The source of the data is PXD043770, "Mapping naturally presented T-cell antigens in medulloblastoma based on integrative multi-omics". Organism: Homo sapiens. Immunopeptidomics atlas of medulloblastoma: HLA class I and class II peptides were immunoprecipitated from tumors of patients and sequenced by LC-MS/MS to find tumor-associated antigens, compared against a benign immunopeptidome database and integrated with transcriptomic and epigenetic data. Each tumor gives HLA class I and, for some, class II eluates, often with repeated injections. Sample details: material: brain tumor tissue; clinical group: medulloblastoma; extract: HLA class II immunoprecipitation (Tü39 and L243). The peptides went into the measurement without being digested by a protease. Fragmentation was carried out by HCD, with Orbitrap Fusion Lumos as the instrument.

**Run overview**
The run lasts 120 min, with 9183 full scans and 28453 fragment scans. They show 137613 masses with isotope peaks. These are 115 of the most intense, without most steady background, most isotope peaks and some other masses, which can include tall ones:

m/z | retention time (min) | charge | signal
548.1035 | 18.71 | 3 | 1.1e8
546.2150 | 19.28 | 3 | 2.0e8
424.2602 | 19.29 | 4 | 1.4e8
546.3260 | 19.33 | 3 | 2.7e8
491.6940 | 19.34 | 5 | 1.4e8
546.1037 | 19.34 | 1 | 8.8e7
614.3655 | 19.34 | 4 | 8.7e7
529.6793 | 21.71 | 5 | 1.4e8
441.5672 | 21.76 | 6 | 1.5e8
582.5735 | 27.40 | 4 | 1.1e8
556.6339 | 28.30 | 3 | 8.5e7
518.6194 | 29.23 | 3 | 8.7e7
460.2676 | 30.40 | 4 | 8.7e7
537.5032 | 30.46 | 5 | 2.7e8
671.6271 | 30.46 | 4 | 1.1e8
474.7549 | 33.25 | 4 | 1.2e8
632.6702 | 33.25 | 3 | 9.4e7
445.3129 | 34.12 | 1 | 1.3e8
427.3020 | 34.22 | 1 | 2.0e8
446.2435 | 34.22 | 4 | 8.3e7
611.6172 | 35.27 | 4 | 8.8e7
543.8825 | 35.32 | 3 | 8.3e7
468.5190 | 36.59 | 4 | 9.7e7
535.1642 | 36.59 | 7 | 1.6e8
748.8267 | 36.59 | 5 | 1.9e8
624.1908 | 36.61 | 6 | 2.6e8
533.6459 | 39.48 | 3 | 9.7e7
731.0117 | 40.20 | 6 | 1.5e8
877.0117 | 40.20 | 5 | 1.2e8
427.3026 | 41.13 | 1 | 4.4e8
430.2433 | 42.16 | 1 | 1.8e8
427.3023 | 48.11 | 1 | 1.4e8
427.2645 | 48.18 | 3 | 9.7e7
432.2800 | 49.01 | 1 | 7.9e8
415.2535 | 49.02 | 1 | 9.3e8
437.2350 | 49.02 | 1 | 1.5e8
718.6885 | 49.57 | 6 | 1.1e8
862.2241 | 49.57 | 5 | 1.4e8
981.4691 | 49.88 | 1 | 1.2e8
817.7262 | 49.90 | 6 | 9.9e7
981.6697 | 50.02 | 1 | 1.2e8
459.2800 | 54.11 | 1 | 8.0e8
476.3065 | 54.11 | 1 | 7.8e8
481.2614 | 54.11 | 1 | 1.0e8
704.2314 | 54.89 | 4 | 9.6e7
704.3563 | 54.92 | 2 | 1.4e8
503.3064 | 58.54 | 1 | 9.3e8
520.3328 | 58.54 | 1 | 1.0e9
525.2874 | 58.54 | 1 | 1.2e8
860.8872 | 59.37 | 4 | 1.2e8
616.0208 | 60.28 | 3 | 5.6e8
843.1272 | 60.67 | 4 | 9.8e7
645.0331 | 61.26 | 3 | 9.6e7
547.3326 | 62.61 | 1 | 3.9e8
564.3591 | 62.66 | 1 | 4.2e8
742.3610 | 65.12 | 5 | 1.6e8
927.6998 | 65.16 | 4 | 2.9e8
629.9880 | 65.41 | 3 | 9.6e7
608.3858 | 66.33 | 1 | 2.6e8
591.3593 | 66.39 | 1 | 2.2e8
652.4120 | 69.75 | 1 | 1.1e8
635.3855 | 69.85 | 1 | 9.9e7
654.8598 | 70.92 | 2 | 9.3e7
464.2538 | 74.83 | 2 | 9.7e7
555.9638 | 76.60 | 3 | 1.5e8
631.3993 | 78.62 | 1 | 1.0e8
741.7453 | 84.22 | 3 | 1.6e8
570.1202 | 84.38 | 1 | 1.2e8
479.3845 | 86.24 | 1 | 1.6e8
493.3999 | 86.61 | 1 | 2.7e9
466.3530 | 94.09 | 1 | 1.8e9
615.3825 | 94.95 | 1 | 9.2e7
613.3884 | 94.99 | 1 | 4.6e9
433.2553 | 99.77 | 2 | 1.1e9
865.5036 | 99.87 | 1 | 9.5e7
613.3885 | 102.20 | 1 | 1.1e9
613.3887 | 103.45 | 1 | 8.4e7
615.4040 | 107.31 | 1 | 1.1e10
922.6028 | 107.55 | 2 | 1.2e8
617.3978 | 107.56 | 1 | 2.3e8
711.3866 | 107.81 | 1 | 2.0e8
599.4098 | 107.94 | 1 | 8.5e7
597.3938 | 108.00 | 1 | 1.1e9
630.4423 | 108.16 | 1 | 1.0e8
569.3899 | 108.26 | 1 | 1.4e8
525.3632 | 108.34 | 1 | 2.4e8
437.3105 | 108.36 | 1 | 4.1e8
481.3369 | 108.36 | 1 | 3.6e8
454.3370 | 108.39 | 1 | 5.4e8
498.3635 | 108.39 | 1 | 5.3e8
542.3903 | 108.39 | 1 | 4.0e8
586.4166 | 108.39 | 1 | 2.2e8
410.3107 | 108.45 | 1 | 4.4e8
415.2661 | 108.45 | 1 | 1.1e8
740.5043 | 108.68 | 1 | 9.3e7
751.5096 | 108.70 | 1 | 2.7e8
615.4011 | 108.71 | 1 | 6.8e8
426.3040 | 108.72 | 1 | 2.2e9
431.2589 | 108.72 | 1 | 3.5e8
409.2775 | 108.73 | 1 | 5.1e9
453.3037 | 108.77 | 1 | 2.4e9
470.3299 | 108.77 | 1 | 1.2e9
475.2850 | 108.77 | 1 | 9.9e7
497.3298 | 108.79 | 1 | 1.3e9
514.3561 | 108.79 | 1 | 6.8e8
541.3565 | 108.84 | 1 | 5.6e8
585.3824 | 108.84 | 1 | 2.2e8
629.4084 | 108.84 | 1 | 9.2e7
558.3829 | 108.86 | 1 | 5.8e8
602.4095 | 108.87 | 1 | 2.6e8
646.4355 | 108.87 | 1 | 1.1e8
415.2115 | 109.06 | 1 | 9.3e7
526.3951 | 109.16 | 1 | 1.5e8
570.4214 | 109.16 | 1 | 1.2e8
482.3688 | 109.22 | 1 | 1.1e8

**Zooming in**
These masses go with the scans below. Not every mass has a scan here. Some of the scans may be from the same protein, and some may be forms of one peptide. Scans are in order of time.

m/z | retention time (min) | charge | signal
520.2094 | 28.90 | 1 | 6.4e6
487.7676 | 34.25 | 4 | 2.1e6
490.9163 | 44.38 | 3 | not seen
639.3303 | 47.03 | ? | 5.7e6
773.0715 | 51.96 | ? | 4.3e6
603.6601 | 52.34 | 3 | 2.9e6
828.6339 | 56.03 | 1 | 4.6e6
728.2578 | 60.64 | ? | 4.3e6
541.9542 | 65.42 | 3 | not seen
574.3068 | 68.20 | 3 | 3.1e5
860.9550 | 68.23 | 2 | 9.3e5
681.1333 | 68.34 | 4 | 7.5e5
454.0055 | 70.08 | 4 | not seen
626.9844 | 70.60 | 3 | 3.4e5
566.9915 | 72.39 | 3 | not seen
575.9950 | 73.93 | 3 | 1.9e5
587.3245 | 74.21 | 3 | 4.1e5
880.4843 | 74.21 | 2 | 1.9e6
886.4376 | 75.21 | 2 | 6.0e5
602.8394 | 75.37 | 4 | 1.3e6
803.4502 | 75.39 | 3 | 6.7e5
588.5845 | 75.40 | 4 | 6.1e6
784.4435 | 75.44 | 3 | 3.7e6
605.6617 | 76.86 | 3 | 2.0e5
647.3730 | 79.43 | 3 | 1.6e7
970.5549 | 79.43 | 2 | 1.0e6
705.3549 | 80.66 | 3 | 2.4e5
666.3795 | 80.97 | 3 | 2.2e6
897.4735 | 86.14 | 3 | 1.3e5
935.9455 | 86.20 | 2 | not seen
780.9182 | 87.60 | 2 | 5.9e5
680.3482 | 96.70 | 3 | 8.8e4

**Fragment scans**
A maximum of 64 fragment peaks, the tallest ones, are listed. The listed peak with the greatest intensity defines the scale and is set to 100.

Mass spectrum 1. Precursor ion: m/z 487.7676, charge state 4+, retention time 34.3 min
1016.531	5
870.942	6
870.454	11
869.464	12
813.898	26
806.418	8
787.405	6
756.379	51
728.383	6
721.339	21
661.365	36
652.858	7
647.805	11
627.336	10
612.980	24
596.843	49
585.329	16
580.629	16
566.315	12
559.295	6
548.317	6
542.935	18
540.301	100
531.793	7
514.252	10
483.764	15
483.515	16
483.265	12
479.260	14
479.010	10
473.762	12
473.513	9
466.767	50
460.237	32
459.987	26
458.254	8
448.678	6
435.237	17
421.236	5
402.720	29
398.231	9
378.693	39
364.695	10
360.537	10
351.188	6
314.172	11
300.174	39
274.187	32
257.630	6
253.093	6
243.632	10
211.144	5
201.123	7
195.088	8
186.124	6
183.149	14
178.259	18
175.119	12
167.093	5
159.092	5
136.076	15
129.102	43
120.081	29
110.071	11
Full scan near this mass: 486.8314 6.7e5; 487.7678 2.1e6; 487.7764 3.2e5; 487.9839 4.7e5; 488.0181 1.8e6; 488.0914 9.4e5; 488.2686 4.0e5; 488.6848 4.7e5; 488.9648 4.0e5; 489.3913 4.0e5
Peak identities: y_1 +R (175.119) | y_2 +V (274.187) | y_7²⁺ (402.720) | y_8²⁺ +K (466.767) | y_9²⁺ +F (540.301) | y_9³⁺ (360.537) | y_10²⁺ +I (596.843) | y_10³⁺ (398.231) | y_11²⁺ +E (661.365) | y_14³⁺ +RYI (585.329) | y_15⁴⁺ +H (473.513) | b_2 +GH (195.088) | b_3 +R (351.188) | b_4 +Y (514.252) | b_4²⁺ (257.630) | b_5 +I (627.336) | b_5²⁺ (314.172) | b_6 +E (756.379) | b_6²⁺ (378.693) | b_7 +I (869.464) | b_7²⁺ (435.237) | b_8 +F (1016.531) | y_7-NH3 (787.405) | y_8-NH3²⁺ (458.254) | y_9-NH3²⁺ (531.793) | y_11-NH3²⁺ (652.858) | a_2 (167.093) | a_6 (728.383) | precursor-H2O⁴⁺ (483.265) | precursor-NH3⁴⁺ (483.515) | Imm-H (110.071) | Imm-F (120.081) | Imm-Y (136.076) | y_15⁴⁺+i (473.762) | precursor-NH3⁴⁺+i (483.764)
Top candidate: GHRYIEIFKSSRAEVR, 99%

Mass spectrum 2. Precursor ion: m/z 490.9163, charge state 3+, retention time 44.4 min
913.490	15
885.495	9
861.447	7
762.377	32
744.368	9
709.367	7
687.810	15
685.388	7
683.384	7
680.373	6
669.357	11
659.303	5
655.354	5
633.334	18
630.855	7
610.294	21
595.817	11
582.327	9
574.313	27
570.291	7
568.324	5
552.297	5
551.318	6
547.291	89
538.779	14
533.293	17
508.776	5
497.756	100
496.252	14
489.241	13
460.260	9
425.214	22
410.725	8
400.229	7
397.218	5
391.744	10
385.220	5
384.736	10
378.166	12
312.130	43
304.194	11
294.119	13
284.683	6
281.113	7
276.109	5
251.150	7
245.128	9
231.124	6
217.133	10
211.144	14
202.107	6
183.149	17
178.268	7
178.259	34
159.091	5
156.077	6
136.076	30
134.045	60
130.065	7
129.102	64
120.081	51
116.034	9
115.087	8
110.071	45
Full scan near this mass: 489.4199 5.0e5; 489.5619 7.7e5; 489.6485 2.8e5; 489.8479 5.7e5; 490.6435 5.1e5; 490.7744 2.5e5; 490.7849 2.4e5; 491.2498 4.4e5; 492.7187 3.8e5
Peak identities: y_1 +D (134.045) | y_2 +F (281.113) | y_3 +P (378.166) | y_5 +RV (633.334) | y_6 +E (762.377) | y_7 +V (861.447) | b_3 +SSH (312.130) | b_4 +I (425.214) | b_5 +A (496.252) | b_6 +N (610.294) | b_7 +V (709.367) | b_9²⁺ +ER (497.756) | b_10²⁺ +V (547.291) | b_11²⁺ +P (595.817) | b_12²⁺ +F (669.357) | y_1-H2O (116.034) | y_6-H2O (744.368) | b_3-H2O (294.119) | b_9-NH3²⁺ (489.241) | b_10-NH3²⁺ (538.779) | a_4 (397.218) | internal PF-CO (217.133) | internal PF (245.128) | internal HI (251.150) | internal VER (385.220) | Imm-H (110.071) | Imm-F (120.081)
Top candidate: SSHIANVERVPFD, 99%

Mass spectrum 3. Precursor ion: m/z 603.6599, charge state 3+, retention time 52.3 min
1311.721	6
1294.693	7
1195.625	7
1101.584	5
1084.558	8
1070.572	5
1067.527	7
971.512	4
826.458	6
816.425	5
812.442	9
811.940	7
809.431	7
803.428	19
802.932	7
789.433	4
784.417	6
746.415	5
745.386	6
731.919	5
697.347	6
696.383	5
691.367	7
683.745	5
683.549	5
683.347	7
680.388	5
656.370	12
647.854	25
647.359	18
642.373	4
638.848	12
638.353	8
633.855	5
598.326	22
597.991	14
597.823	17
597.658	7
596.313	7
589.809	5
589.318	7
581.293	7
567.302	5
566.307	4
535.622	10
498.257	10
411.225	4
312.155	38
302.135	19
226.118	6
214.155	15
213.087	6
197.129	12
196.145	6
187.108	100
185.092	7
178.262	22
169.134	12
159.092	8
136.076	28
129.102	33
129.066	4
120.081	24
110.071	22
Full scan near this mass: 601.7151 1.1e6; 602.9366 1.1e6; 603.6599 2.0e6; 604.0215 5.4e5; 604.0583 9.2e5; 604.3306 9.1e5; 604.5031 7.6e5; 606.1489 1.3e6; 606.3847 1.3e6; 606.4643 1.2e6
Peak identities: y_2 +PA (187.108) | y_3 +D (302.135) | y_5 +PV (498.257) | y_14²⁺ (784.417) | b_6 (826.458) | b_9 +GSN (1084.558) | b_11 +KV (1311.721) | b_11²⁺ (656.370) | b_14²⁺ +PVD (811.940) | y_8-H2O²⁺ (411.225) | b_4-NH3 (567.302) | b_5-NH3 (680.388) | b_6-NH3 (809.431) | b_9-NH3 (1067.527) | b_10-NH3 (1195.625) | b_10-H2O²⁺ (597.823) | b_11-NH3 (1294.693) | b_11-H2O²⁺ (647.359) | b_11-NH3²⁺ (647.854) | b_12-NH3²⁺ (696.383) | b_14-H2O²⁺ (802.932) | b_14-NH3²⁺ (803.428) | a_2 (214.155) | precursor-H2O³⁺ (597.658) | precursor-NH3³⁺ (597.991) | internal VP-CO (169.134) | internal DP-CO (185.092) | internal VP (197.129) | internal DP (213.087) | internal PVD (312.155) | Imm-W (159.092) | precursor-NH3³⁺+i (598.326) | b_14²⁺+i (812.442)
Top candidate: QIWRIEGSNKVPVDPA, 90%

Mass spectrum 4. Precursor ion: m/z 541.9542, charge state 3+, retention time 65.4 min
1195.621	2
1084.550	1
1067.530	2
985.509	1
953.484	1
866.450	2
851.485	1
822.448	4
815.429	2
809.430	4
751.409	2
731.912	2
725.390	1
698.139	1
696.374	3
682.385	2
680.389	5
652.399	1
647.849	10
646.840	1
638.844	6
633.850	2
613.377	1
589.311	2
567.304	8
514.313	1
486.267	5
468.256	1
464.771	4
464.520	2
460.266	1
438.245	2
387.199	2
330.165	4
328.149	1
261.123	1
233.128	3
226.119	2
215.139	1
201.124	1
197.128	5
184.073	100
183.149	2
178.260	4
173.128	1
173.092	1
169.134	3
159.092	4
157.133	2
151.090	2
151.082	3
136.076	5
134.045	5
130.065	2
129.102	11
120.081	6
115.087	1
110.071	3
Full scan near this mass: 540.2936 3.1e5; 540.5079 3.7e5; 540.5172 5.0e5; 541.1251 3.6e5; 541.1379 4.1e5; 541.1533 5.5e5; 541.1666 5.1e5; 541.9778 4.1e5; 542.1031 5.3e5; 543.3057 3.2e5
Peak identities: y_1 +D (134.045) | y_3 +PV (330.165) | y_8 (815.429) | b_4 (567.304) | b_5 +I (680.389) | b_6 +E (809.430) | b_7 +G (866.450) | b_8 +S (953.484) | b_9 +N (1067.530) | b_10 +K (1195.621) | b_11²⁺ +V (647.849) | b_12²⁺ +P (696.374) | b_10-H2O²⁺ (589.311) | b_11-H2O²⁺ (638.844) | a_2 (197.128) | internal GSNK (387.199) | Imm-W (159.092)
Top candidate: [Gln->pyro-Glu]-QIWRIEGSNKVPVD, 99%

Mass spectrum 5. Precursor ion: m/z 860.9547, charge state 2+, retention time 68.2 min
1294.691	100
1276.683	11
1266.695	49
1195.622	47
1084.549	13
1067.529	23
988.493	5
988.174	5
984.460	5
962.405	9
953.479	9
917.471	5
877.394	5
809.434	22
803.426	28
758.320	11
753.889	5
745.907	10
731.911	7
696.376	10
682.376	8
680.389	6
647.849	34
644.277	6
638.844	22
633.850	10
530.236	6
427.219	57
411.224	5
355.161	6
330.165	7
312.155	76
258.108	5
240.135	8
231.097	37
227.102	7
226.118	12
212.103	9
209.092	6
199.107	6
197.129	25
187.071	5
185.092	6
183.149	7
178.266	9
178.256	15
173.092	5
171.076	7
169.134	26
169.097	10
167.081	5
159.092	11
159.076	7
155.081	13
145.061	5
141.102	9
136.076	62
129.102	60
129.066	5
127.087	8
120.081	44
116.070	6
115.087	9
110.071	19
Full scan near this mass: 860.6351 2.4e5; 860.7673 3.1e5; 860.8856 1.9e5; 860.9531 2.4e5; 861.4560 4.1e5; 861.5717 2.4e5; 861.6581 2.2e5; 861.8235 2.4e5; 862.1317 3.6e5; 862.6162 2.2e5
Compared with scan 4, the neutral mass is about 97.05 Da heavier. Shared peaks include scan 4's b_5, b_6, b_8, b_9, b_10, b_11²⁺ and b_12²⁺. Shifted by that mass: scan 4's y_1 to 231.097 (y_2 here), y_3 to 427.219 (y_4 here).
Peak identities: y_1 +P (116.070) | y_2 +D (231.097) | y_3 +V (330.165) | y_4 +P (427.219) | b_5 (680.389) | b_6 +E (809.434) | b_8 +GS (953.479) | b_9 +N (1067.529) | b_10 +K (1195.622) | b_11 +V (1294.691) | b_11²⁺ (647.849) | b_12²⁺ +P (696.376) | b_13²⁺ +V (745.907) | b_14²⁺ +D (803.426) | y_3-H2O (312.155) | b_11-H2O (1276.683) | b_11-H2O²⁺ (638.844) | a_2 (197.129) | a_11 (1266.695) | internal GS (145.061) | internal EG-CO (159.076) | internal EG (187.071) | internal VPVD (411.224) | Imm-W (159.092)
Top candidate: [Gln->pyro-Glu]-QIWRIEGSNKVPVDP, 99%

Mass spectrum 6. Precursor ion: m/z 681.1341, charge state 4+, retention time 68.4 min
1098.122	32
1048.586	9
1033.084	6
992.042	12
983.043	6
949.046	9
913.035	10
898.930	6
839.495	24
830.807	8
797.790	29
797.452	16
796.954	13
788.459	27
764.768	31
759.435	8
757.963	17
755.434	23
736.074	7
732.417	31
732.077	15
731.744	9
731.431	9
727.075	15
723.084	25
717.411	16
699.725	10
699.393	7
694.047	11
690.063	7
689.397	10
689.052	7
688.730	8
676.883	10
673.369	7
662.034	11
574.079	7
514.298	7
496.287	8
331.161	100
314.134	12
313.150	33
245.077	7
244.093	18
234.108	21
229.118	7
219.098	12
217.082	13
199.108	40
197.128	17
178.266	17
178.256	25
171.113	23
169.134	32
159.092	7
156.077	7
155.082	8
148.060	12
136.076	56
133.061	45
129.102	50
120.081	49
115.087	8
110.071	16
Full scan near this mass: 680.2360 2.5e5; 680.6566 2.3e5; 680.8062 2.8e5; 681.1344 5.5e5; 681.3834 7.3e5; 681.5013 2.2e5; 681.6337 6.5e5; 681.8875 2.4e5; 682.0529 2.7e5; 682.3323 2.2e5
Peak identities: y_1 +N (133.061) | y_2 +T (234.108) | y_3 +P (331.161) | b_5 (514.298) | b_14²⁺ (796.954) | b_17²⁺ +KFD (992.042) | b_18²⁺ +L (1048.586) | b_18³⁺ (699.393) | b_19²⁺ +V (1098.122) | b_20³⁺ +P (764.768) | b_21³⁺ +V (797.790) | y_2-NH3 (217.082) | y_3-H2O (313.150) | y_3-NH3 (314.134) | b_3-H2O²⁺ (120.081) | b_5-H2O (496.287) | b_17-H2O²⁺ (983.043) | precursor-NH3⁴⁺ (676.883) | internal PG (155.082) | internal VP-CO (169.134) | internal GL (171.113) | internal VP (197.128) | internal PT (199.108) | internal VE (229.118) | Imm-W (159.092) | b_18³⁺+i (699.725) | b_14²⁺+i (797.452)
Top candidate: KAGKEPGLQIWRVEKFDLVPVPTN, 90%

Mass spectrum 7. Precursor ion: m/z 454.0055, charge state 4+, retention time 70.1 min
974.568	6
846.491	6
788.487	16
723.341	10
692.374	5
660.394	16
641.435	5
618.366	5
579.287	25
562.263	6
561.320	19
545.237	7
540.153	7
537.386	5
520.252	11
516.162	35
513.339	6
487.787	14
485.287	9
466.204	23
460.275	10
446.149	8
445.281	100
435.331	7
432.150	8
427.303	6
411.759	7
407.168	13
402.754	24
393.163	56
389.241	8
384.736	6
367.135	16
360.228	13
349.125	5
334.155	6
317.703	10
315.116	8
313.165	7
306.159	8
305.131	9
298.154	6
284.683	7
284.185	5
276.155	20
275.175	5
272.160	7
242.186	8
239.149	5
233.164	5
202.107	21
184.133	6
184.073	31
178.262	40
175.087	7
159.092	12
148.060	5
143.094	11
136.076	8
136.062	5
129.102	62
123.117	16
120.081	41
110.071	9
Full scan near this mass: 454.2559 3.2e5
Peak identities: y_1 +E (148.060) | y_2 +K (276.155) | y_3 +L (389.241) | y_4 +A (460.275) | y_6 +SL (660.394) | y_7 +K (788.487) | y_8 +W (974.568) | y_8²⁺ (487.787) | y_9²⁺ +F (561.320) | b_3 +NDH (367.135) | b_3²⁺ (184.073) | b_4 +V (466.204) | b_5 +L (579.287) | b_6 +L (692.374) | b_3-H2O (349.125) | b_5-NH3 (562.263) | internal SLA (272.160) | Imm-H (110.071) | Imm-F (120.081) | Imm-W (159.092)
Top candidate: NDHVLLFWKSLALKE, 99%

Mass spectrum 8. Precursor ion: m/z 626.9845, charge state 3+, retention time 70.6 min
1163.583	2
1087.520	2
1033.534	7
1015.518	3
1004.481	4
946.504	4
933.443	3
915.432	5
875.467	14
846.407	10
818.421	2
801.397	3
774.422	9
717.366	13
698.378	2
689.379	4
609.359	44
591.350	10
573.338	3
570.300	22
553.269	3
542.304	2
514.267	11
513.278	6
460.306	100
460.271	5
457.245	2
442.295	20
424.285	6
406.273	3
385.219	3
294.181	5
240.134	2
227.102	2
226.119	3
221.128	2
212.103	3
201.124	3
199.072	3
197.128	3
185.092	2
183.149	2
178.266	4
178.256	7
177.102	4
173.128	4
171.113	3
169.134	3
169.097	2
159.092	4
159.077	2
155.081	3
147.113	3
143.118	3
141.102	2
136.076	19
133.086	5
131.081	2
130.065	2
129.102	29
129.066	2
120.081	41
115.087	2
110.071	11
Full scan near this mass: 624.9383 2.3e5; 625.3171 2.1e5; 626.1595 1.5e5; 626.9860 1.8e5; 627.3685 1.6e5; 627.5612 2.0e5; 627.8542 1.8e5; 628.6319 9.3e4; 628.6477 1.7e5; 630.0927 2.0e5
Peak identities: y_1 +K (147.113) | y_2 +F (294.181) | y_3 +Y (457.245) | y_4 +G (514.267) | y_6 +FL (774.422) | y_7 +T (875.467) | y_8 +A (946.504) | y_9 +S (1033.534) | b_3 +REV (385.219) | b_4 +Q (513.278) | b_5 +G (570.300) | b_6 +F (717.366) | b_7 +E (846.407) | b_8 +S (933.443) | b_9 +A (1004.481) | b_10²⁺ +T (553.269) | y_1-H2O (129.102) | y_9-H2O (1015.518) | b_8-H2O (915.432) | b_10-H2O (1087.520) | a_5 (542.304) | a_7 (818.421) | Imm-F (120.081) | Imm-Y (136.076)
Top candidate: REVQGFESATFLGYFK, 99%

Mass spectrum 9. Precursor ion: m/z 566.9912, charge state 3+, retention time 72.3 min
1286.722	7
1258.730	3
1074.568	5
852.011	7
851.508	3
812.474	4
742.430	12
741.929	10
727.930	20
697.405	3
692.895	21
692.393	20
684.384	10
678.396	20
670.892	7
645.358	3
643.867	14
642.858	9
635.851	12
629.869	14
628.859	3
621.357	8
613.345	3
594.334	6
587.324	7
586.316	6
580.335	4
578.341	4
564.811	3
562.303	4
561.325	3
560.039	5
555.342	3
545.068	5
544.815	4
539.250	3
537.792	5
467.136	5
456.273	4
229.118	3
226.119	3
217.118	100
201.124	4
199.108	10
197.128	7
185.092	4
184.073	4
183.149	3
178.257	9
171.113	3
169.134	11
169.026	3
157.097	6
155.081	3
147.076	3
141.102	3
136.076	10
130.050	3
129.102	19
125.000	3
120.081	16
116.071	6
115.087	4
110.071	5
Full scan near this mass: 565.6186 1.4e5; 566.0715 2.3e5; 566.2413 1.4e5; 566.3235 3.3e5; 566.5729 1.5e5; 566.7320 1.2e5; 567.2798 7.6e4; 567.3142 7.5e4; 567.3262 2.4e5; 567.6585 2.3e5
Peak identities: y_2 +PT (217.118) | b_3 +IWR (456.273) | b_4 +V (555.342) | b_5 +E (684.384) | b_6 +K (812.474) | b_8 +FD (1074.568) | b_8²⁺ (537.792) | b_9²⁺ +L (594.334) | b_10 +V (1286.722) | b_10²⁺ (643.867) | b_11²⁺ +P (692.393) | b_12²⁺ +V (741.929) | y_2-H2O (199.108) | y_11-H2O²⁺ (613.345) | a_10 (1258.730) | internal VP-CO (169.134) | internal VP (197.128) | internal VE-CO (201.124) | internal VE (229.118) | Imm-F (120.081) | b_11²⁺+i (692.895) | b_12²⁺+i (742.430)
Top candidate: IWRVEKFDLVPVPT, 99%

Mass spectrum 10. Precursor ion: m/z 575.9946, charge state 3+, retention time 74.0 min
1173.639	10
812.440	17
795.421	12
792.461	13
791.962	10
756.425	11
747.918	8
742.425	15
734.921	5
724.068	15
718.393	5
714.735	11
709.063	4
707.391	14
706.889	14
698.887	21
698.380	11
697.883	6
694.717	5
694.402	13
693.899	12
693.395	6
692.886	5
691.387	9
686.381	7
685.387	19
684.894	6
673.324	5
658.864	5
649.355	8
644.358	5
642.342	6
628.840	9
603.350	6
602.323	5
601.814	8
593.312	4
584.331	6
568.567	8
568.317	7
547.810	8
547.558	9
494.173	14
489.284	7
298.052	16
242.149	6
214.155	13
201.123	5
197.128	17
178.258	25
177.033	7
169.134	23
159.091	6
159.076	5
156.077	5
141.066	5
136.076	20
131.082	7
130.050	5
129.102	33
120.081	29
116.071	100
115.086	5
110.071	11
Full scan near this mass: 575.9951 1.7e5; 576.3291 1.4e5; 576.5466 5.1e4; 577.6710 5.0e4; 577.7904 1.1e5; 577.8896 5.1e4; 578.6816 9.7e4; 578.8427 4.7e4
Peak identities: y_1 +P (116.071) | b_2 +QI (242.149) | b_4 +WR (584.331) | b_6 +VE (812.440) | b_9²⁺ +KFD (601.814) | b_12²⁺ +LVP (756.425) | y_2-H2O (197.128) | b_6-NH3 (795.421) | b_9-NH3²⁺ (593.312) | b_10-H2O²⁺ (649.355) | b_11-H2O²⁺ (698.887) | a_2 (214.155) | Imm-F (120.081) | Imm-W (159.091)
Top candidate: QIWRVEKFDLVPVP, 90%

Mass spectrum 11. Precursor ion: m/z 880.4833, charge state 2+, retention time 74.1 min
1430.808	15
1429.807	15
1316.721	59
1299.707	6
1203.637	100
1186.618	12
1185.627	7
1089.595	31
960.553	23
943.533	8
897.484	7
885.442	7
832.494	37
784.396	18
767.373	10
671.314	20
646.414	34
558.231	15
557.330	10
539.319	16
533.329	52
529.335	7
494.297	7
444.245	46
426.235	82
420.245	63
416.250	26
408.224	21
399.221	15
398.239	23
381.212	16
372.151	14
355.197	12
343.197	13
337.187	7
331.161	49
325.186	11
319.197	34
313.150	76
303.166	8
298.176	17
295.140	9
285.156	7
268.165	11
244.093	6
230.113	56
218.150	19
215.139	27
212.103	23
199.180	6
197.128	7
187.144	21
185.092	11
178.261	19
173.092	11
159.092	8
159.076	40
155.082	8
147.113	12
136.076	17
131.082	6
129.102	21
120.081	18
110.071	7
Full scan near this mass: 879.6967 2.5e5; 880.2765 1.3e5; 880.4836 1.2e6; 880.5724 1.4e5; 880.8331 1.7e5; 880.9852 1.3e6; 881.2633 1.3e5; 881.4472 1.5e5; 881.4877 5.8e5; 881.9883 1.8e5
Peak identities: y_1 +K (147.113) | y_2 +A (218.150) | y_3 +T (319.197) | y_4 +T (420.245) | y_5 +L (533.329) | y_6 +L (646.414) | y_7 +W (832.494) | y_8 +Q (960.553) | y_9 +E (1089.595) | y_10 +N (1203.637) | y_11 +I (1316.721) | y_12 +L (1429.807) | b_2 +TG (159.076) | b_3 +A (230.113) | b_4 +T (331.161) | b_5 +L (444.245) | b_6 +I (557.330) | y_1-H2O (129.102) | y_8-NH3 (943.533) | y_10-H2O (1185.627) | y_10-NH3 (1186.618) | b_3-H2O (212.103) | b_4-H2O (313.150) | b_5-H2O (426.235) | b_6-H2O (539.319) | a_2 (131.082) | a_4 (303.166) | a_5 (416.250) | a_6 (529.335) | internal AT-H2O (155.082) | internal AT (173.092) | internal TL-CO (187.144) | internal TL-H2O (197.128) | internal TL (215.139) | internal NE (244.093) | internal GATL (343.197) | internal NEQ (372.151) | internal NEQW (558.231) | Imm-W (159.092) | y_12+i (1430.808)
Top candidate: TGATLINEQWLLTTAK, 99%

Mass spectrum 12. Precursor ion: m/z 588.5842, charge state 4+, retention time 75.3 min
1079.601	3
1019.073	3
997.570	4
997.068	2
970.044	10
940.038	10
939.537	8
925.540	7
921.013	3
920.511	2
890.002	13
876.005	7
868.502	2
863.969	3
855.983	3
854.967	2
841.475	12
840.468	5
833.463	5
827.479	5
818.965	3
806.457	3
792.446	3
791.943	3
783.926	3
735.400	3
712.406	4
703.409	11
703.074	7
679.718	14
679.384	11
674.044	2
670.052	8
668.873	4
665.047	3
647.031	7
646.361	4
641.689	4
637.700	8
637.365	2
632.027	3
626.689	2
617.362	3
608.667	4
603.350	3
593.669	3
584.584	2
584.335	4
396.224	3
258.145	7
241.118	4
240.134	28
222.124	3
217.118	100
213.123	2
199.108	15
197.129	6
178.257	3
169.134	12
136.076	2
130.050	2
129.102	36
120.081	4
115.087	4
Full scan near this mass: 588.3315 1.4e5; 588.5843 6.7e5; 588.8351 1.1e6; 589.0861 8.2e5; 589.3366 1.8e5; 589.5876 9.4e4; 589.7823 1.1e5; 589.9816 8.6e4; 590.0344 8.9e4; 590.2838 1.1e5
Against scan 9, the neutral mass is about 652.36 Da heavier. Shared peaks include scan 9's y_2. Shifted by that mass, divided by the ion's charge: that scan's b_8²⁺ to 863.969 (b_14²⁺ here), b_9²⁺ to 920.511 (b_15²⁺ here), b_10²⁺ to 970.044 (b_16²⁺ here).
Peak identities: y_2 +PT (217.118) | b_2 +KE (258.145) | b_11²⁺ (668.873) | b_13²⁺ +KF (806.457) | b_14²⁺ +D (863.969) | b_15²⁺ +L (920.511) | b_16²⁺ +V (970.044) | b_16³⁺ (647.031) | b_17³⁺ +P (679.384) | b_18³⁺ +V (712.406) | y_2-H2O (199.108) | y_9-H2O (997.570) | y_14-NH3²⁺ (841.475) | b_2-H2O (240.134) | b_2-NH3 (241.118) | b_14-H2O²⁺ (854.967) | internal VP-CO (169.134) | internal VP (197.129) | internal PGLQ (396.224) | internal QIWR (584.335) | Imm-F (120.081) | b_17³⁺+i (679.718) | b_15²⁺+i (921.013)
Top candidate: KEPGLQIWRVEKFDLVPVPT, 90%

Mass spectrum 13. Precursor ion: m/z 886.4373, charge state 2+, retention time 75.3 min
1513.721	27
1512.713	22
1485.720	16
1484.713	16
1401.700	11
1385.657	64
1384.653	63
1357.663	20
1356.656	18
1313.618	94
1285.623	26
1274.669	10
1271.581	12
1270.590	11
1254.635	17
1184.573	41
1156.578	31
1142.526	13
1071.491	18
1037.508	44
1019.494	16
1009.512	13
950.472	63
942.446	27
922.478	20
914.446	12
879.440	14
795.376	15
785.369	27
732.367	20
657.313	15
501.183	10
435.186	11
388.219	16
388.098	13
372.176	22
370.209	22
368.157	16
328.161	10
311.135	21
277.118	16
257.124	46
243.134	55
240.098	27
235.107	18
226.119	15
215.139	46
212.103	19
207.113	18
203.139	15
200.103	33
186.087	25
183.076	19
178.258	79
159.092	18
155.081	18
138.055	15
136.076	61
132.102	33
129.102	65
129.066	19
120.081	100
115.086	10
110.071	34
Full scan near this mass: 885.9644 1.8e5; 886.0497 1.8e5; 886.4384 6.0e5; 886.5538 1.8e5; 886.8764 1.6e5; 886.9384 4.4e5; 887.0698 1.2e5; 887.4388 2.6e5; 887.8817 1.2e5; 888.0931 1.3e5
Peak identities: y_1 +L (132.102) | y_2 +A (203.139) | y_4 +QG (388.219) | b_2 +LE (243.134) | b_3 +E (372.176) | b_6 +FGR (732.367) | b_7 +F (879.440) | b_8 +A (950.472) | b_9 +S (1037.508) | b_10 +F (1184.573) | b_11 +E (1313.618) | b_11²⁺ (657.313) | b_12 +A (1384.653) | b_13 +Q (1512.713) | b_14²⁺ +G (785.369) | y_4-H2O (370.209) | b_9-H2O (1019.494) | a_2 (215.139) | a_8 (922.478) | a_9 (1009.512) | a_10 (1156.578) | a_11 (1285.623) | a_12 (1356.656) | a_13 (1484.713) | internal GA (129.066) | internal QG (186.087) | internal AQ (200.103) | internal SF-CO (207.113) | internal SF (235.107) | internal AQG (257.124) | internal EF (277.118) | internal AQGA (328.161) | internal ASFE (435.186) | Imm-F (120.081) | a_12+i (1357.663) | b_12+i (1385.657) | a_13+i (1485.720) | b_13+i (1513.721)
Top candidate: LEEFGRFASFEAQGAL, 99%

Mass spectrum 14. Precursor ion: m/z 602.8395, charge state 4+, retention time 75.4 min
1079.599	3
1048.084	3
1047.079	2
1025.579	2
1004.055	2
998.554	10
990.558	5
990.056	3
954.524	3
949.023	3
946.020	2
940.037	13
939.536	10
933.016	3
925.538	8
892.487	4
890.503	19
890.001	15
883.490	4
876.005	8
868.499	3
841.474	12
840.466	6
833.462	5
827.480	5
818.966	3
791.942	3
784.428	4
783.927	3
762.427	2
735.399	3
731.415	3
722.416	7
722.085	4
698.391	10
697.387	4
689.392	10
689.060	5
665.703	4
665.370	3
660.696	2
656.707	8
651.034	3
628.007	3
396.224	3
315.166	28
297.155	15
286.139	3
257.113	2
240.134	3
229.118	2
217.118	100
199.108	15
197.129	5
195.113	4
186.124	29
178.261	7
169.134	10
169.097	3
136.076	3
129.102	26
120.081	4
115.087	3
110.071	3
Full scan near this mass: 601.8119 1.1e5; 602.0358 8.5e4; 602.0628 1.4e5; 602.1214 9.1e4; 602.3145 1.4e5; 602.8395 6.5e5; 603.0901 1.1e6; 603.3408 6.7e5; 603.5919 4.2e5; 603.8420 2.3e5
Compared with scan 12, this peptide measures about 57.02 Da heavier. Recurring here: scan 12's y_2. Moved by the same mass, divided by the ion's charge: that scan's b_2 to 315.166 (b_3 here), b_11²⁺ to 697.387 (b_12²⁺ here), b_14²⁺ to 892.487 (b_15²⁺ here), b_15²⁺ to 949.023 (b_16²⁺ here), b_16²⁺ to 998.554 (b_17²⁺ here).
Peak identities: y_2 +PT (217.118) | b_2 +GK (186.124) | b_3 +E (315.166) | b_12²⁺ (697.387) | b_15²⁺ +KFD (892.487) | b_16²⁺ +L (949.023) | b_17²⁺ +V (998.554) | b_18²⁺ +P (1047.079) | b_18³⁺ (698.391) | b_19³⁺ +V (731.415) | y_2-H2O (199.108) | y_7-H2O (722.416) | y_14-NH3²⁺ (841.474) | y_17-NH3²⁺ (990.558) | b_2-NH3 (169.097) | b_3-H2O (297.155) | internal VP-CO (169.134) | internal VP (197.129) | internal VE (229.118) | internal PGLQ (396.224) | Imm-F (120.081)
Top candidate: GKEPGLQIWRVEKFDLVPVPT, 90%

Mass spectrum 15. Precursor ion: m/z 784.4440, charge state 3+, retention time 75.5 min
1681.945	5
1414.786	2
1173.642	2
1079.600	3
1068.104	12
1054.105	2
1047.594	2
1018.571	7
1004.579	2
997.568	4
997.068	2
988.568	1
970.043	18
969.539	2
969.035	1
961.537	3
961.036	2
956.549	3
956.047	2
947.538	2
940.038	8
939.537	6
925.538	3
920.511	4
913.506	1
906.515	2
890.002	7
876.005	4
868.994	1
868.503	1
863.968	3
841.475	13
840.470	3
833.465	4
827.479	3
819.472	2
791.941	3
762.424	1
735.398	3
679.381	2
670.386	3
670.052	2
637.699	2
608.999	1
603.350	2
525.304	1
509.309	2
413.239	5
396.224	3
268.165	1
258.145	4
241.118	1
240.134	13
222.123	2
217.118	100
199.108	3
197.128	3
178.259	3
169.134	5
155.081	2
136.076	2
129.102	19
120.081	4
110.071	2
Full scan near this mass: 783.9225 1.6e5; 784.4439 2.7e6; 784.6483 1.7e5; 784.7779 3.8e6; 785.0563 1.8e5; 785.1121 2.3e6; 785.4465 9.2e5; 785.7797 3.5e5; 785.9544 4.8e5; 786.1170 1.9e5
The same neutral mass as scan 12, at another charge and at about the same time. Recurring here: scan 12's b_2, b_14²⁺, b_15²⁺, b_16²⁺ and y_2.
Peak identities: y_2 +PT (217.118) | y_4 +PV (413.239) | y_18²⁺ (1047.594) | b_2 +KE (258.145) | b_5 +PGL (525.304) | b_14²⁺ (863.968) | b_15²⁺ +L (920.511) | b_16²⁺ +V (970.043) | b_17²⁺ +P (1018.571) | b_18²⁺ +V (1068.104) | y_2-H2O (199.108) | y_9-H2O (997.568) | y_14-NH3 (1681.945) | y_14-NH3²⁺ (841.475) | b_2-H2O (240.134) | b_2-NH3 (241.118) | b_16-H2O²⁺ (961.036) | b_16-NH3²⁺ (961.537) | internal PG (155.081) | internal VP-CO (169.134) | internal VP (197.128) | internal PGL (268.165) | internal PGLQ (396.224) | internal PGLQI (509.309) | Imm-F (120.081)
Top candidate: KEPGLQIWRVEKFDLVPVPT, 90%

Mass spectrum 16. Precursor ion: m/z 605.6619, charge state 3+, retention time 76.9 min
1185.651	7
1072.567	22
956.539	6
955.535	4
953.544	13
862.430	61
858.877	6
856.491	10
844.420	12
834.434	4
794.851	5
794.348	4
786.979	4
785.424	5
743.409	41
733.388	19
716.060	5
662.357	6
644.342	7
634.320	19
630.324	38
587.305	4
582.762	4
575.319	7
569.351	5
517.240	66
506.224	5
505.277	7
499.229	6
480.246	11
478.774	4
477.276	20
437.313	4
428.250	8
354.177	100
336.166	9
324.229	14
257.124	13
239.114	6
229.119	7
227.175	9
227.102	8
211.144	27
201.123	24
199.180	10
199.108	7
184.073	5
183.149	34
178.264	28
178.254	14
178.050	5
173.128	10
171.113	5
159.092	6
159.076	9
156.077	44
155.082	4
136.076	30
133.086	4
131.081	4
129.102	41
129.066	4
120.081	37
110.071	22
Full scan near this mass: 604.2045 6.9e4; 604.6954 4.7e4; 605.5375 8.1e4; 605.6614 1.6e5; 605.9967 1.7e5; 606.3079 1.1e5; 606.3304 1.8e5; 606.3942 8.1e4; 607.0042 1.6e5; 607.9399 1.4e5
Peak identities: y_1 +H (156.077) | y_2 +T (257.124) | y_2²⁺ (129.066) | y_3 +P (354.177) | y_4 +Y (517.240) | y_5 +I (630.324) | y_6 +L (743.409) | y_7 +L (856.491) | y_8 +P (953.544) | y_8²⁺ (477.276) | b_2 +DL (229.119) | b_4 +KA (428.250) | b_5 +F (575.319) | b_6 +S (662.357) | b_7 +A (733.388) | b_8 +E (862.430) | b_9²⁺ +P (480.246) | b_10 +L (1072.567) | b_11 +L (1185.651) | y_2-H2O (239.114) | y_3-H2O (336.166) | y_4-H2O (499.229) | y_14-NH3²⁺ (785.424) | b_6-H2O (644.342) | b_8-H2O (844.420) | a_2 (201.123) | a_8 (834.434) | internal SA-CO (131.081) | internal SA (159.076) | internal PT-CO (171.113) | internal PL-CO (183.149) | internal PT (199.108) | internal LL-CO (199.180) | internal PL (211.144) | internal EP (227.102) | internal LL (227.175) | internal PLL (324.229) | internal PLLI (437.313) | Imm-H (110.071) | Imm-F (120.081) | Imm-Y (136.076)
Top candidate: DLKAFSAEPLLIYPTH, 99%

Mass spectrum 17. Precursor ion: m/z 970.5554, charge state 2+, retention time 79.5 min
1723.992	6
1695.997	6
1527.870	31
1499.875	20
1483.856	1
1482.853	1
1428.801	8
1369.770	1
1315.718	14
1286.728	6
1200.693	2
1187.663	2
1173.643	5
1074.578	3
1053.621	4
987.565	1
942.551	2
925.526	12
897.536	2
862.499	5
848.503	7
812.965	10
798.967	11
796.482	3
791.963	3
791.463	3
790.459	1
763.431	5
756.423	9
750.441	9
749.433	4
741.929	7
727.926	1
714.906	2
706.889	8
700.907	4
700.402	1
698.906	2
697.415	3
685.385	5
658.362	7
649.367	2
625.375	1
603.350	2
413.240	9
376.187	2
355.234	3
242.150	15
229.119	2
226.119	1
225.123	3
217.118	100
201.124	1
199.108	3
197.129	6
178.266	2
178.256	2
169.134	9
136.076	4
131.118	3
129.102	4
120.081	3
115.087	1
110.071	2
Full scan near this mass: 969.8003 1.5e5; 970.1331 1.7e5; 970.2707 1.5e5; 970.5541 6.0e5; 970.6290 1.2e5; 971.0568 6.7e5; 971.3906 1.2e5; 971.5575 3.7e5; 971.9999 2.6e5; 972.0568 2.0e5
Against scan 9, the neutral mass is about 241.14 Da heavier. Shared peaks include scan 9's y_2. Shifted by that mass: that scan's b_3 to 697.415 (b_5 here), b_4 to 796.482 (b_6 here), b_5 to 925.526 (b_7 here), b_6 to 1053.621 (b_8 here), b_8 to 1315.718 (b_10 here).
Peak identities: y_2 +PT (217.118) | y_4 +PV (413.240) | y_12²⁺ (700.402) | b_2 +LQ (242.150) | b_3 +I (355.234) | b_5 +WR (697.415) | b_6 +V (796.482) | b_7 +E (925.526) | b_8 +K (1053.621) | b_9 +F (1200.693) | b_10 +D (1315.718) | b_10²⁺ (658.362) | b_11 +L (1428.801) | b_11²⁺ (714.906) | b_12 +V (1527.870) | b_13²⁺ +P (812.965) | b_14 +V (1723.992) | b_14²⁺ (862.499) | y_2-H2O (199.108) | b_2-NH3 (225.123) | a_7 (897.536) | a_12 (1499.875) | a_14 (1695.997) | internal VP-CO (169.134) | internal VP (197.129) | internal VE-CO (201.124) | internal VE (229.119) | internal FDL (376.187) | Imm-F (120.081)
Top candidate: LQIWRVEKFDLVPVPT, 99%

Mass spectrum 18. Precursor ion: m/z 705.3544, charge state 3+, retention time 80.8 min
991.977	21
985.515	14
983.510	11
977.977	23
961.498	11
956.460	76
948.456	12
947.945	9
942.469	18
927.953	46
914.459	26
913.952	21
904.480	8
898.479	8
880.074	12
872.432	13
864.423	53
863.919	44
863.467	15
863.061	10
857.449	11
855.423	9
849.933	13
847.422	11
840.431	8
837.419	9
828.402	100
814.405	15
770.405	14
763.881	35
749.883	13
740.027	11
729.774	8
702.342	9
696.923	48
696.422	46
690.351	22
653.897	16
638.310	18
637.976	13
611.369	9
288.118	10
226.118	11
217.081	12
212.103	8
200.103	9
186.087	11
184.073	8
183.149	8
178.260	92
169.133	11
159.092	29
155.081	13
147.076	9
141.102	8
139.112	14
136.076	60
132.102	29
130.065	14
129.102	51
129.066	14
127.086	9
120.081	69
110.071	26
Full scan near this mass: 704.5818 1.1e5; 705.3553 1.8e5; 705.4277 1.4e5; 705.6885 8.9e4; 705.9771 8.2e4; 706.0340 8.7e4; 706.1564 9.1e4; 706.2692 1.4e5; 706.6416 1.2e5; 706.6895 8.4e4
Relative to scan 13, the neutral mass is about 342.18 Da heavier. Shared peaks include scan 13's y_1. Shifted by that mass, divided by the ion's charge: scan 13's b_11²⁺ to 828.402 (b_13²⁺ here), b_14²⁺ to 956.460 (b_16²⁺ here).
Peak identities: y_1 +L (132.102) | b_11²⁺ (690.351) | b_12²⁺ +F (763.881) | b_13²⁺ +E (828.402) | b_14²⁺ +A (863.919) | b_15²⁺ +Q (927.953) | b_16²⁺ +G (956.460) | b_17²⁺ +A (991.977) | b_16-NH3²⁺ (947.945) | Imm-F (120.081) | Imm-W (159.092) | b_14²⁺+i (864.423)
Top candidate: WRLEEFGRFASFEAQGAL, 90%

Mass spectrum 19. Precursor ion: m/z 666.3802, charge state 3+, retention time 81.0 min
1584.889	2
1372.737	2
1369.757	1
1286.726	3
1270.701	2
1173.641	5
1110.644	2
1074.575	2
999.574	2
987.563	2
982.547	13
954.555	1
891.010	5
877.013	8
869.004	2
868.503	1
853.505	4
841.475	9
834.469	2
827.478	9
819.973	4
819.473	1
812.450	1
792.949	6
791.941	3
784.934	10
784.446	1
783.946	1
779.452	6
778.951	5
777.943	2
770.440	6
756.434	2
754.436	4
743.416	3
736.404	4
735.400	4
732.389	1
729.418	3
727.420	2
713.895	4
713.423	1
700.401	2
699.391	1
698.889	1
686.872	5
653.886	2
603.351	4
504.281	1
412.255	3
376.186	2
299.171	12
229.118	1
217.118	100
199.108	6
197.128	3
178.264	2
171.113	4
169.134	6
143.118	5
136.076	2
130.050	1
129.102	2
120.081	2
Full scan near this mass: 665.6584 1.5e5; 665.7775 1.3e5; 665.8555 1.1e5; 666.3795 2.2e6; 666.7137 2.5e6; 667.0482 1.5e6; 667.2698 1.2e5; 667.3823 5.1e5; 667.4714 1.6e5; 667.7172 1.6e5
Against scan 17, this peptide measures about 57.02 Da heavier. Recurring here: scan 17's y_2 and y_12²⁺. Shifted by that mass: that scan's b_2 to 299.171 (b_3 here), b_3 to 412.255 (b_4 here), b_5 to 754.436 (b_6 here), b_6 to 853.505 (b_7 here), b_7 to 982.547 (b_8 here).
Peak identities: y_2 +PT (217.118) | y_12²⁺ (700.401) | b_2 +GL (171.113) | b_3 +Q (299.171) | b_4 +I (412.255) | b_6 +WR (754.436) | b_7 +V (853.505) | b_8 +E (982.547) | b_9 +K (1110.644) | b_11 +FD (1372.737) | b_11²⁺ (686.872) | b_12²⁺ +L (743.416) | b_13 +V (1584.889) | b_13²⁺ (792.949) | b_14²⁺ +P (841.475) | b_15²⁺ +V (891.010) | y_2-H2O (199.108) | y_13-NH3²⁺ (784.934) | b_13-H2O²⁺ (783.946) | a_2 (143.118) | a_8 (954.555) | internal VP-CO (169.134) | internal VP (197.128) | internal VE (229.118) | internal FDL (376.186) | internal VEKF (504.281) | Imm-F (120.081) | b_13-H2O²⁺+i (784.446)
Top candidate: GLQIWRVEKFDLVPVPT, 99%

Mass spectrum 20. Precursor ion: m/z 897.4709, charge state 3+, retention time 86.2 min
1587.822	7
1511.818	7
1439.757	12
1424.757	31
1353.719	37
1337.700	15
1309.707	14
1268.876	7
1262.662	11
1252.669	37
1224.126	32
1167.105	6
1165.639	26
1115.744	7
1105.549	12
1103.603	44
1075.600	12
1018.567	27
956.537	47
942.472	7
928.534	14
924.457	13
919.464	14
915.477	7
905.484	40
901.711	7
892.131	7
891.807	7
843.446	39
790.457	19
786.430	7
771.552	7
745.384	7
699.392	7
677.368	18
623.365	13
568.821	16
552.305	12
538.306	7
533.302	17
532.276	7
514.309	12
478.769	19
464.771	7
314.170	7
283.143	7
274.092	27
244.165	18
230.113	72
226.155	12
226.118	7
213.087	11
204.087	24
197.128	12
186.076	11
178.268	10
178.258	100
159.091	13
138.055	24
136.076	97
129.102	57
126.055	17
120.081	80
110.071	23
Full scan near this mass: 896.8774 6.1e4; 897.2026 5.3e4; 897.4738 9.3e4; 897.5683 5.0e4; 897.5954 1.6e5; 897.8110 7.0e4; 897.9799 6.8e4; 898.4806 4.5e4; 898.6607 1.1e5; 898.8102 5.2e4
Peak identities: y_2 +PK (244.165) | y_4 +RN (514.309) | y_5 +Y (677.368) | y_6 +L (790.457) | y_7 +D (905.484) | y_8 +L (1018.567) | y_9 +F (1165.639) | y_10 +S (1252.669) | y_11 +T (1353.719) | y_12 +A (1424.757) | y_13 +Y (1587.822) | b_6 (623.365) | b_7 +Y (786.430) | b_8 +G (843.446) | b_9 +I (956.537) | b_9²⁺ (478.769) | b_10 +F (1103.603) | b_10²⁺ (552.305) | b_12 +YA (1337.700) | b_20²⁺ (1167.105) | b_21²⁺ +N (1224.126) | y_1-H2O (129.102) | y_2-H2O (226.155) | y_15-H2O²⁺ (915.477) | b_17-NH3²⁺ (942.472) | a_9 (928.534) | a_10 (1075.600) | a_12 (1309.707) | precursor-NH3³⁺ (891.807) | Imm-F (120.081) | Imm-Y (136.076)
Top candidate: GPRNVVYGIFYATSFLDLYRNPK, 99%

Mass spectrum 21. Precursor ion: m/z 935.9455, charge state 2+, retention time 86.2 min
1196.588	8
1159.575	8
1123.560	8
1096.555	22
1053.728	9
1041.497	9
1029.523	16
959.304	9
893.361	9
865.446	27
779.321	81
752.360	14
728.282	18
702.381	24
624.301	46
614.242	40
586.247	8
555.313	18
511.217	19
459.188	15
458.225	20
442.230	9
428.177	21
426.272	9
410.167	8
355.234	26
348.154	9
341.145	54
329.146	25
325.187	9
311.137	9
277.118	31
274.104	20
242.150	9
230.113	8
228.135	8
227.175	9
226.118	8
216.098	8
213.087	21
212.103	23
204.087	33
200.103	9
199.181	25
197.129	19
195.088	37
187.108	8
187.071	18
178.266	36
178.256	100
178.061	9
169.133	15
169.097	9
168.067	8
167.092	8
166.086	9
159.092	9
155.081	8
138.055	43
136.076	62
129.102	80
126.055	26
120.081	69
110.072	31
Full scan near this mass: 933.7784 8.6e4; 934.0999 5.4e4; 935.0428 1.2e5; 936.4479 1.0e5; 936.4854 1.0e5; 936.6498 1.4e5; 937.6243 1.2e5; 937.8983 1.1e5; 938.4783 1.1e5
Peak identities: y_1 +F (166.086) | y_7 (779.321) | y_8 +N (893.361) | b_2 +II (227.175) | b_3 +Q (355.234) | b_4 +A (426.272) | b_5 +E (555.313) | b_6 +F (702.381) | b_7 +Y (865.446) | y_2-H2O (277.118) | a_2 (199.181) | internal SGE (274.104) | internal QAE-H2O (311.137) | internal LNP (325.187) | internal QAE (329.146) | internal PDQ (341.145) | internal AEF (348.154) | internal PDQS (428.177) | internal IQAE (442.230) | internal AEFY (511.217) | internal PDQSGE (614.242) | Imm-F (120.081) | Imm-Y (136.076)
Top candidate: IIQAEFYLNPDQSGEF, 99%

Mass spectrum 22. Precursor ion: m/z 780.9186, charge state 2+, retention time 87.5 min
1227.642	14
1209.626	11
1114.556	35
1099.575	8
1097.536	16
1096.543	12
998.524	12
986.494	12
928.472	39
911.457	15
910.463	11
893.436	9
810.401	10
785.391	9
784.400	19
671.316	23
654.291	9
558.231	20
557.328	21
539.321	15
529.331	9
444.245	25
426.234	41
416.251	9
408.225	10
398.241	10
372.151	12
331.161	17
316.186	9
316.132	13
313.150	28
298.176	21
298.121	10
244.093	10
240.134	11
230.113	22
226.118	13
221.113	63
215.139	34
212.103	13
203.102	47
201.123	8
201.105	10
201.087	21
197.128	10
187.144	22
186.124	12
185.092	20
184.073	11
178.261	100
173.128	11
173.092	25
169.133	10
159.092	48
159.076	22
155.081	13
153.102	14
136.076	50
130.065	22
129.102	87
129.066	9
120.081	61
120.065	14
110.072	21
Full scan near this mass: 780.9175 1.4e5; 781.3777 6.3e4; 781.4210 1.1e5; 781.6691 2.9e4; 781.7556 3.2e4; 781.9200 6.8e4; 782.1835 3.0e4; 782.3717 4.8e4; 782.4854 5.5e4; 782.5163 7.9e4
Against scan 11, this peptide measures about 199.13 Da lighter. The peaks in common include that scan's b_2, b_3, b_4, b_5 and b_6. Moved by the same mass: that scan's y_3 to 120.065 (y_1 here), y_4 to 221.113 (y_2 here).
Peak identities: y_1 +T (120.065) | y_2 +T (221.113) | b_2 +TG (159.076) | b_3 +A (230.113) | b_4 +T (331.161) | b_5 +L (444.245) | b_6 +I (557.328) | b_9 +NEQ (928.472) | b_10 +W (1114.556) | b_11 +L (1227.642) | y_2-H2O (203.102) | y_3-H2O (316.186) | y_8-H2O (986.494) | y_9-H2O (1099.575) | b_3-H2O (212.103) | b_4-H2O (313.150) | b_5-H2O (426.234) | b_6-H2O (539.321) | b_9-H2O (910.463) | b_10-H2O (1096.543) | b_11-H2O (1209.626) | a_5 (416.251) | a_6 (529.331) | internal GA (129.066) | internal AT-H2O (155.081) | internal AT (173.092) | internal TL-CO (187.144) | internal TL-H2O (197.128) | internal TL (215.139) | internal NE (244.093) | internal NEQ (372.151) | internal NEQW (558.231) | Imm-W (159.092)
Top candidate: TGATLINEQWLLTT, 99%

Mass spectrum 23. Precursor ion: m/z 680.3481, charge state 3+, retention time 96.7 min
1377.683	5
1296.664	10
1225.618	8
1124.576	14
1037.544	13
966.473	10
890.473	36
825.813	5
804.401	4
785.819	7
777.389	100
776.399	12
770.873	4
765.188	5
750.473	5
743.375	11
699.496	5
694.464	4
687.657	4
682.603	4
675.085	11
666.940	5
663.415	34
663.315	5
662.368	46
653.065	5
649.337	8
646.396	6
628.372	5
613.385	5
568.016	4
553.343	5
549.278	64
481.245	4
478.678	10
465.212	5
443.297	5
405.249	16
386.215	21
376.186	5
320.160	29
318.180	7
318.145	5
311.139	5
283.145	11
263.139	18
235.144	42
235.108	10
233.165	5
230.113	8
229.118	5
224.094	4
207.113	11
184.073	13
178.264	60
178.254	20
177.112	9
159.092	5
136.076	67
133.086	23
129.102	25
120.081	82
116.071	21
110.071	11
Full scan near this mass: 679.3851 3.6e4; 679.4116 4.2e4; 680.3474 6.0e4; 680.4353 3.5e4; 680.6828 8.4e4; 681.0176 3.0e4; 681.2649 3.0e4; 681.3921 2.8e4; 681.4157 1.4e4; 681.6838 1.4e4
Peak identities: y_1 +P (116.071) | y_2 +N (230.113) | y_3 +R (386.215) | y_4 +Y (549.278) | y_5 +L (662.368) | y_6 +D (777.389) | y_7 +L (890.473) | y_8 +F (1037.544) | y_9 +S (1124.576) | y_10 +T (1225.618) | y_11 +A (1296.664) | b_2 +VY (263.139) | b_3 +G (320.160) | b_6 +IFY (743.375) | b_12 (1377.683) | a_2 (235.144) | internal YA-CO (207.113) | internal LD (229.118) | internal YA (235.108) | internal FY-CO (283.145) | internal FY (311.139) | internal GIF (318.180) | internal FLD (376.186) | internal YGIF (481.245) | Imm-F (120.081) | Imm-Y (136.076)
Top candidate: VYGIFYATSFLDLYRNP, 99%

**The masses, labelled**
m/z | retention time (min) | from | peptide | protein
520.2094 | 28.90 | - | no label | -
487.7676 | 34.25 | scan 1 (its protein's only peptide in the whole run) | GHRYIEIFKSSRAEVR | HNRNPH1 (or a close relative) (rests on one peptide)
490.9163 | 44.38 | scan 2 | SSHIANVERVPFD | GSN
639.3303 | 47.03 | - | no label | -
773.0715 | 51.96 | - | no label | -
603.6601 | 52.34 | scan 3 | QIWRIEGSNKVPVDPA | GSN
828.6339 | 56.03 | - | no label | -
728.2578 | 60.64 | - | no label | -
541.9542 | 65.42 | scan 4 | [Gln->pyro-Glu]-QIWRIEGSNKVPVD | GSN
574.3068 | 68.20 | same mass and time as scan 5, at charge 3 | [Gln->pyro-Glu]-QIWRIEGSNKVPVDP | GSN
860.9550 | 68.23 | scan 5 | [Gln->pyro-Glu]-QIWRIEGSNKVPVDP | GSN
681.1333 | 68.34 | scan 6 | KAGKEPGLQIWRVEKFDLVPVPTN | GSN
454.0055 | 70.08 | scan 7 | NDHVLLFWKSLALKE | SORL1
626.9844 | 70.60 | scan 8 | REVQGFESATFLGYFK | GSN
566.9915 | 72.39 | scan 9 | IWRVEKFDLVPVPT | GSN
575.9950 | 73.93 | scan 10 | QIWRVEKFDLVPVP | GSN
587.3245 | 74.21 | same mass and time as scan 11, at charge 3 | TGATLINEQWLLTTAK | HP (or a close relative)
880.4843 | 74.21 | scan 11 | TGATLINEQWLLTTAK | HP (or a close relative)
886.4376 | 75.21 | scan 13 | LEEFGRFASFEAQGAL | HLA-DRA
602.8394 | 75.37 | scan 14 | GKEPGLQIWRVEKFDLVPVPT | GSN
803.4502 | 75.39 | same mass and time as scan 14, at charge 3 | GKEPGLQIWRVEKFDLVPVPT | GSN
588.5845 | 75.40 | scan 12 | KEPGLQIWRVEKFDLVPVPT | GSN
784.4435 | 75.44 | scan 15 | KEPGLQIWRVEKFDLVPVPT | GSN
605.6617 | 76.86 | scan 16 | DLKAFSAEPLLIYPTH | COLGALT2
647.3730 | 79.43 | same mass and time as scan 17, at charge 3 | LQIWRVEKFDLVPVPT | GSN
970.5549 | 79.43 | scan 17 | LQIWRVEKFDLVPVPT | GSN
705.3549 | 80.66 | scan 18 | WRLEEFGRFASFEAQGAL | HLA-DRA
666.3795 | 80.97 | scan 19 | GLQIWRVEKFDLVPVPT | GSN
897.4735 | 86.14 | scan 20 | GPRNVVYGIFYATSFLDLYRNPK | SORL1
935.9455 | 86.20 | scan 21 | IIQAEFYLNPDQSGEF | HLA-DRA
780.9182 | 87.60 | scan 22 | TGATLINEQWLLTT | HP (or a close relative)
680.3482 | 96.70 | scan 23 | VYGIFYATSFLDLYRNP | SORL1

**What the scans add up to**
- Scans 2, 3, 4, 5, 6, 8, 9, 10, 12, 14, 15, 17 and 19: 12 peptides of Gelsolin (GSN, P06396). These scans cover residues 61-84, 147-162, 411-423 and 448-463 of its 782 residues.
- Scans 7, 20 and 23: 3 peptides of Sortilin-related receptor (SORL1, Q92673). These scans cover residues 1864-1886 and 2036-2050 of its 2214 residues.
- Scans 11 and 22: 2 peptides of Haptoglobin (HP, P00738). These scans cover residues 187-202 of its 406 residues. Each could also come from a close relative.
- Scans 13, 18 and 21: 3 peptides of HLA class II histocompatibility antigen, DR alpha chain (HLA-DRA, P01903). These scans cover residues 32-47 and 68-85 of its 254 residues.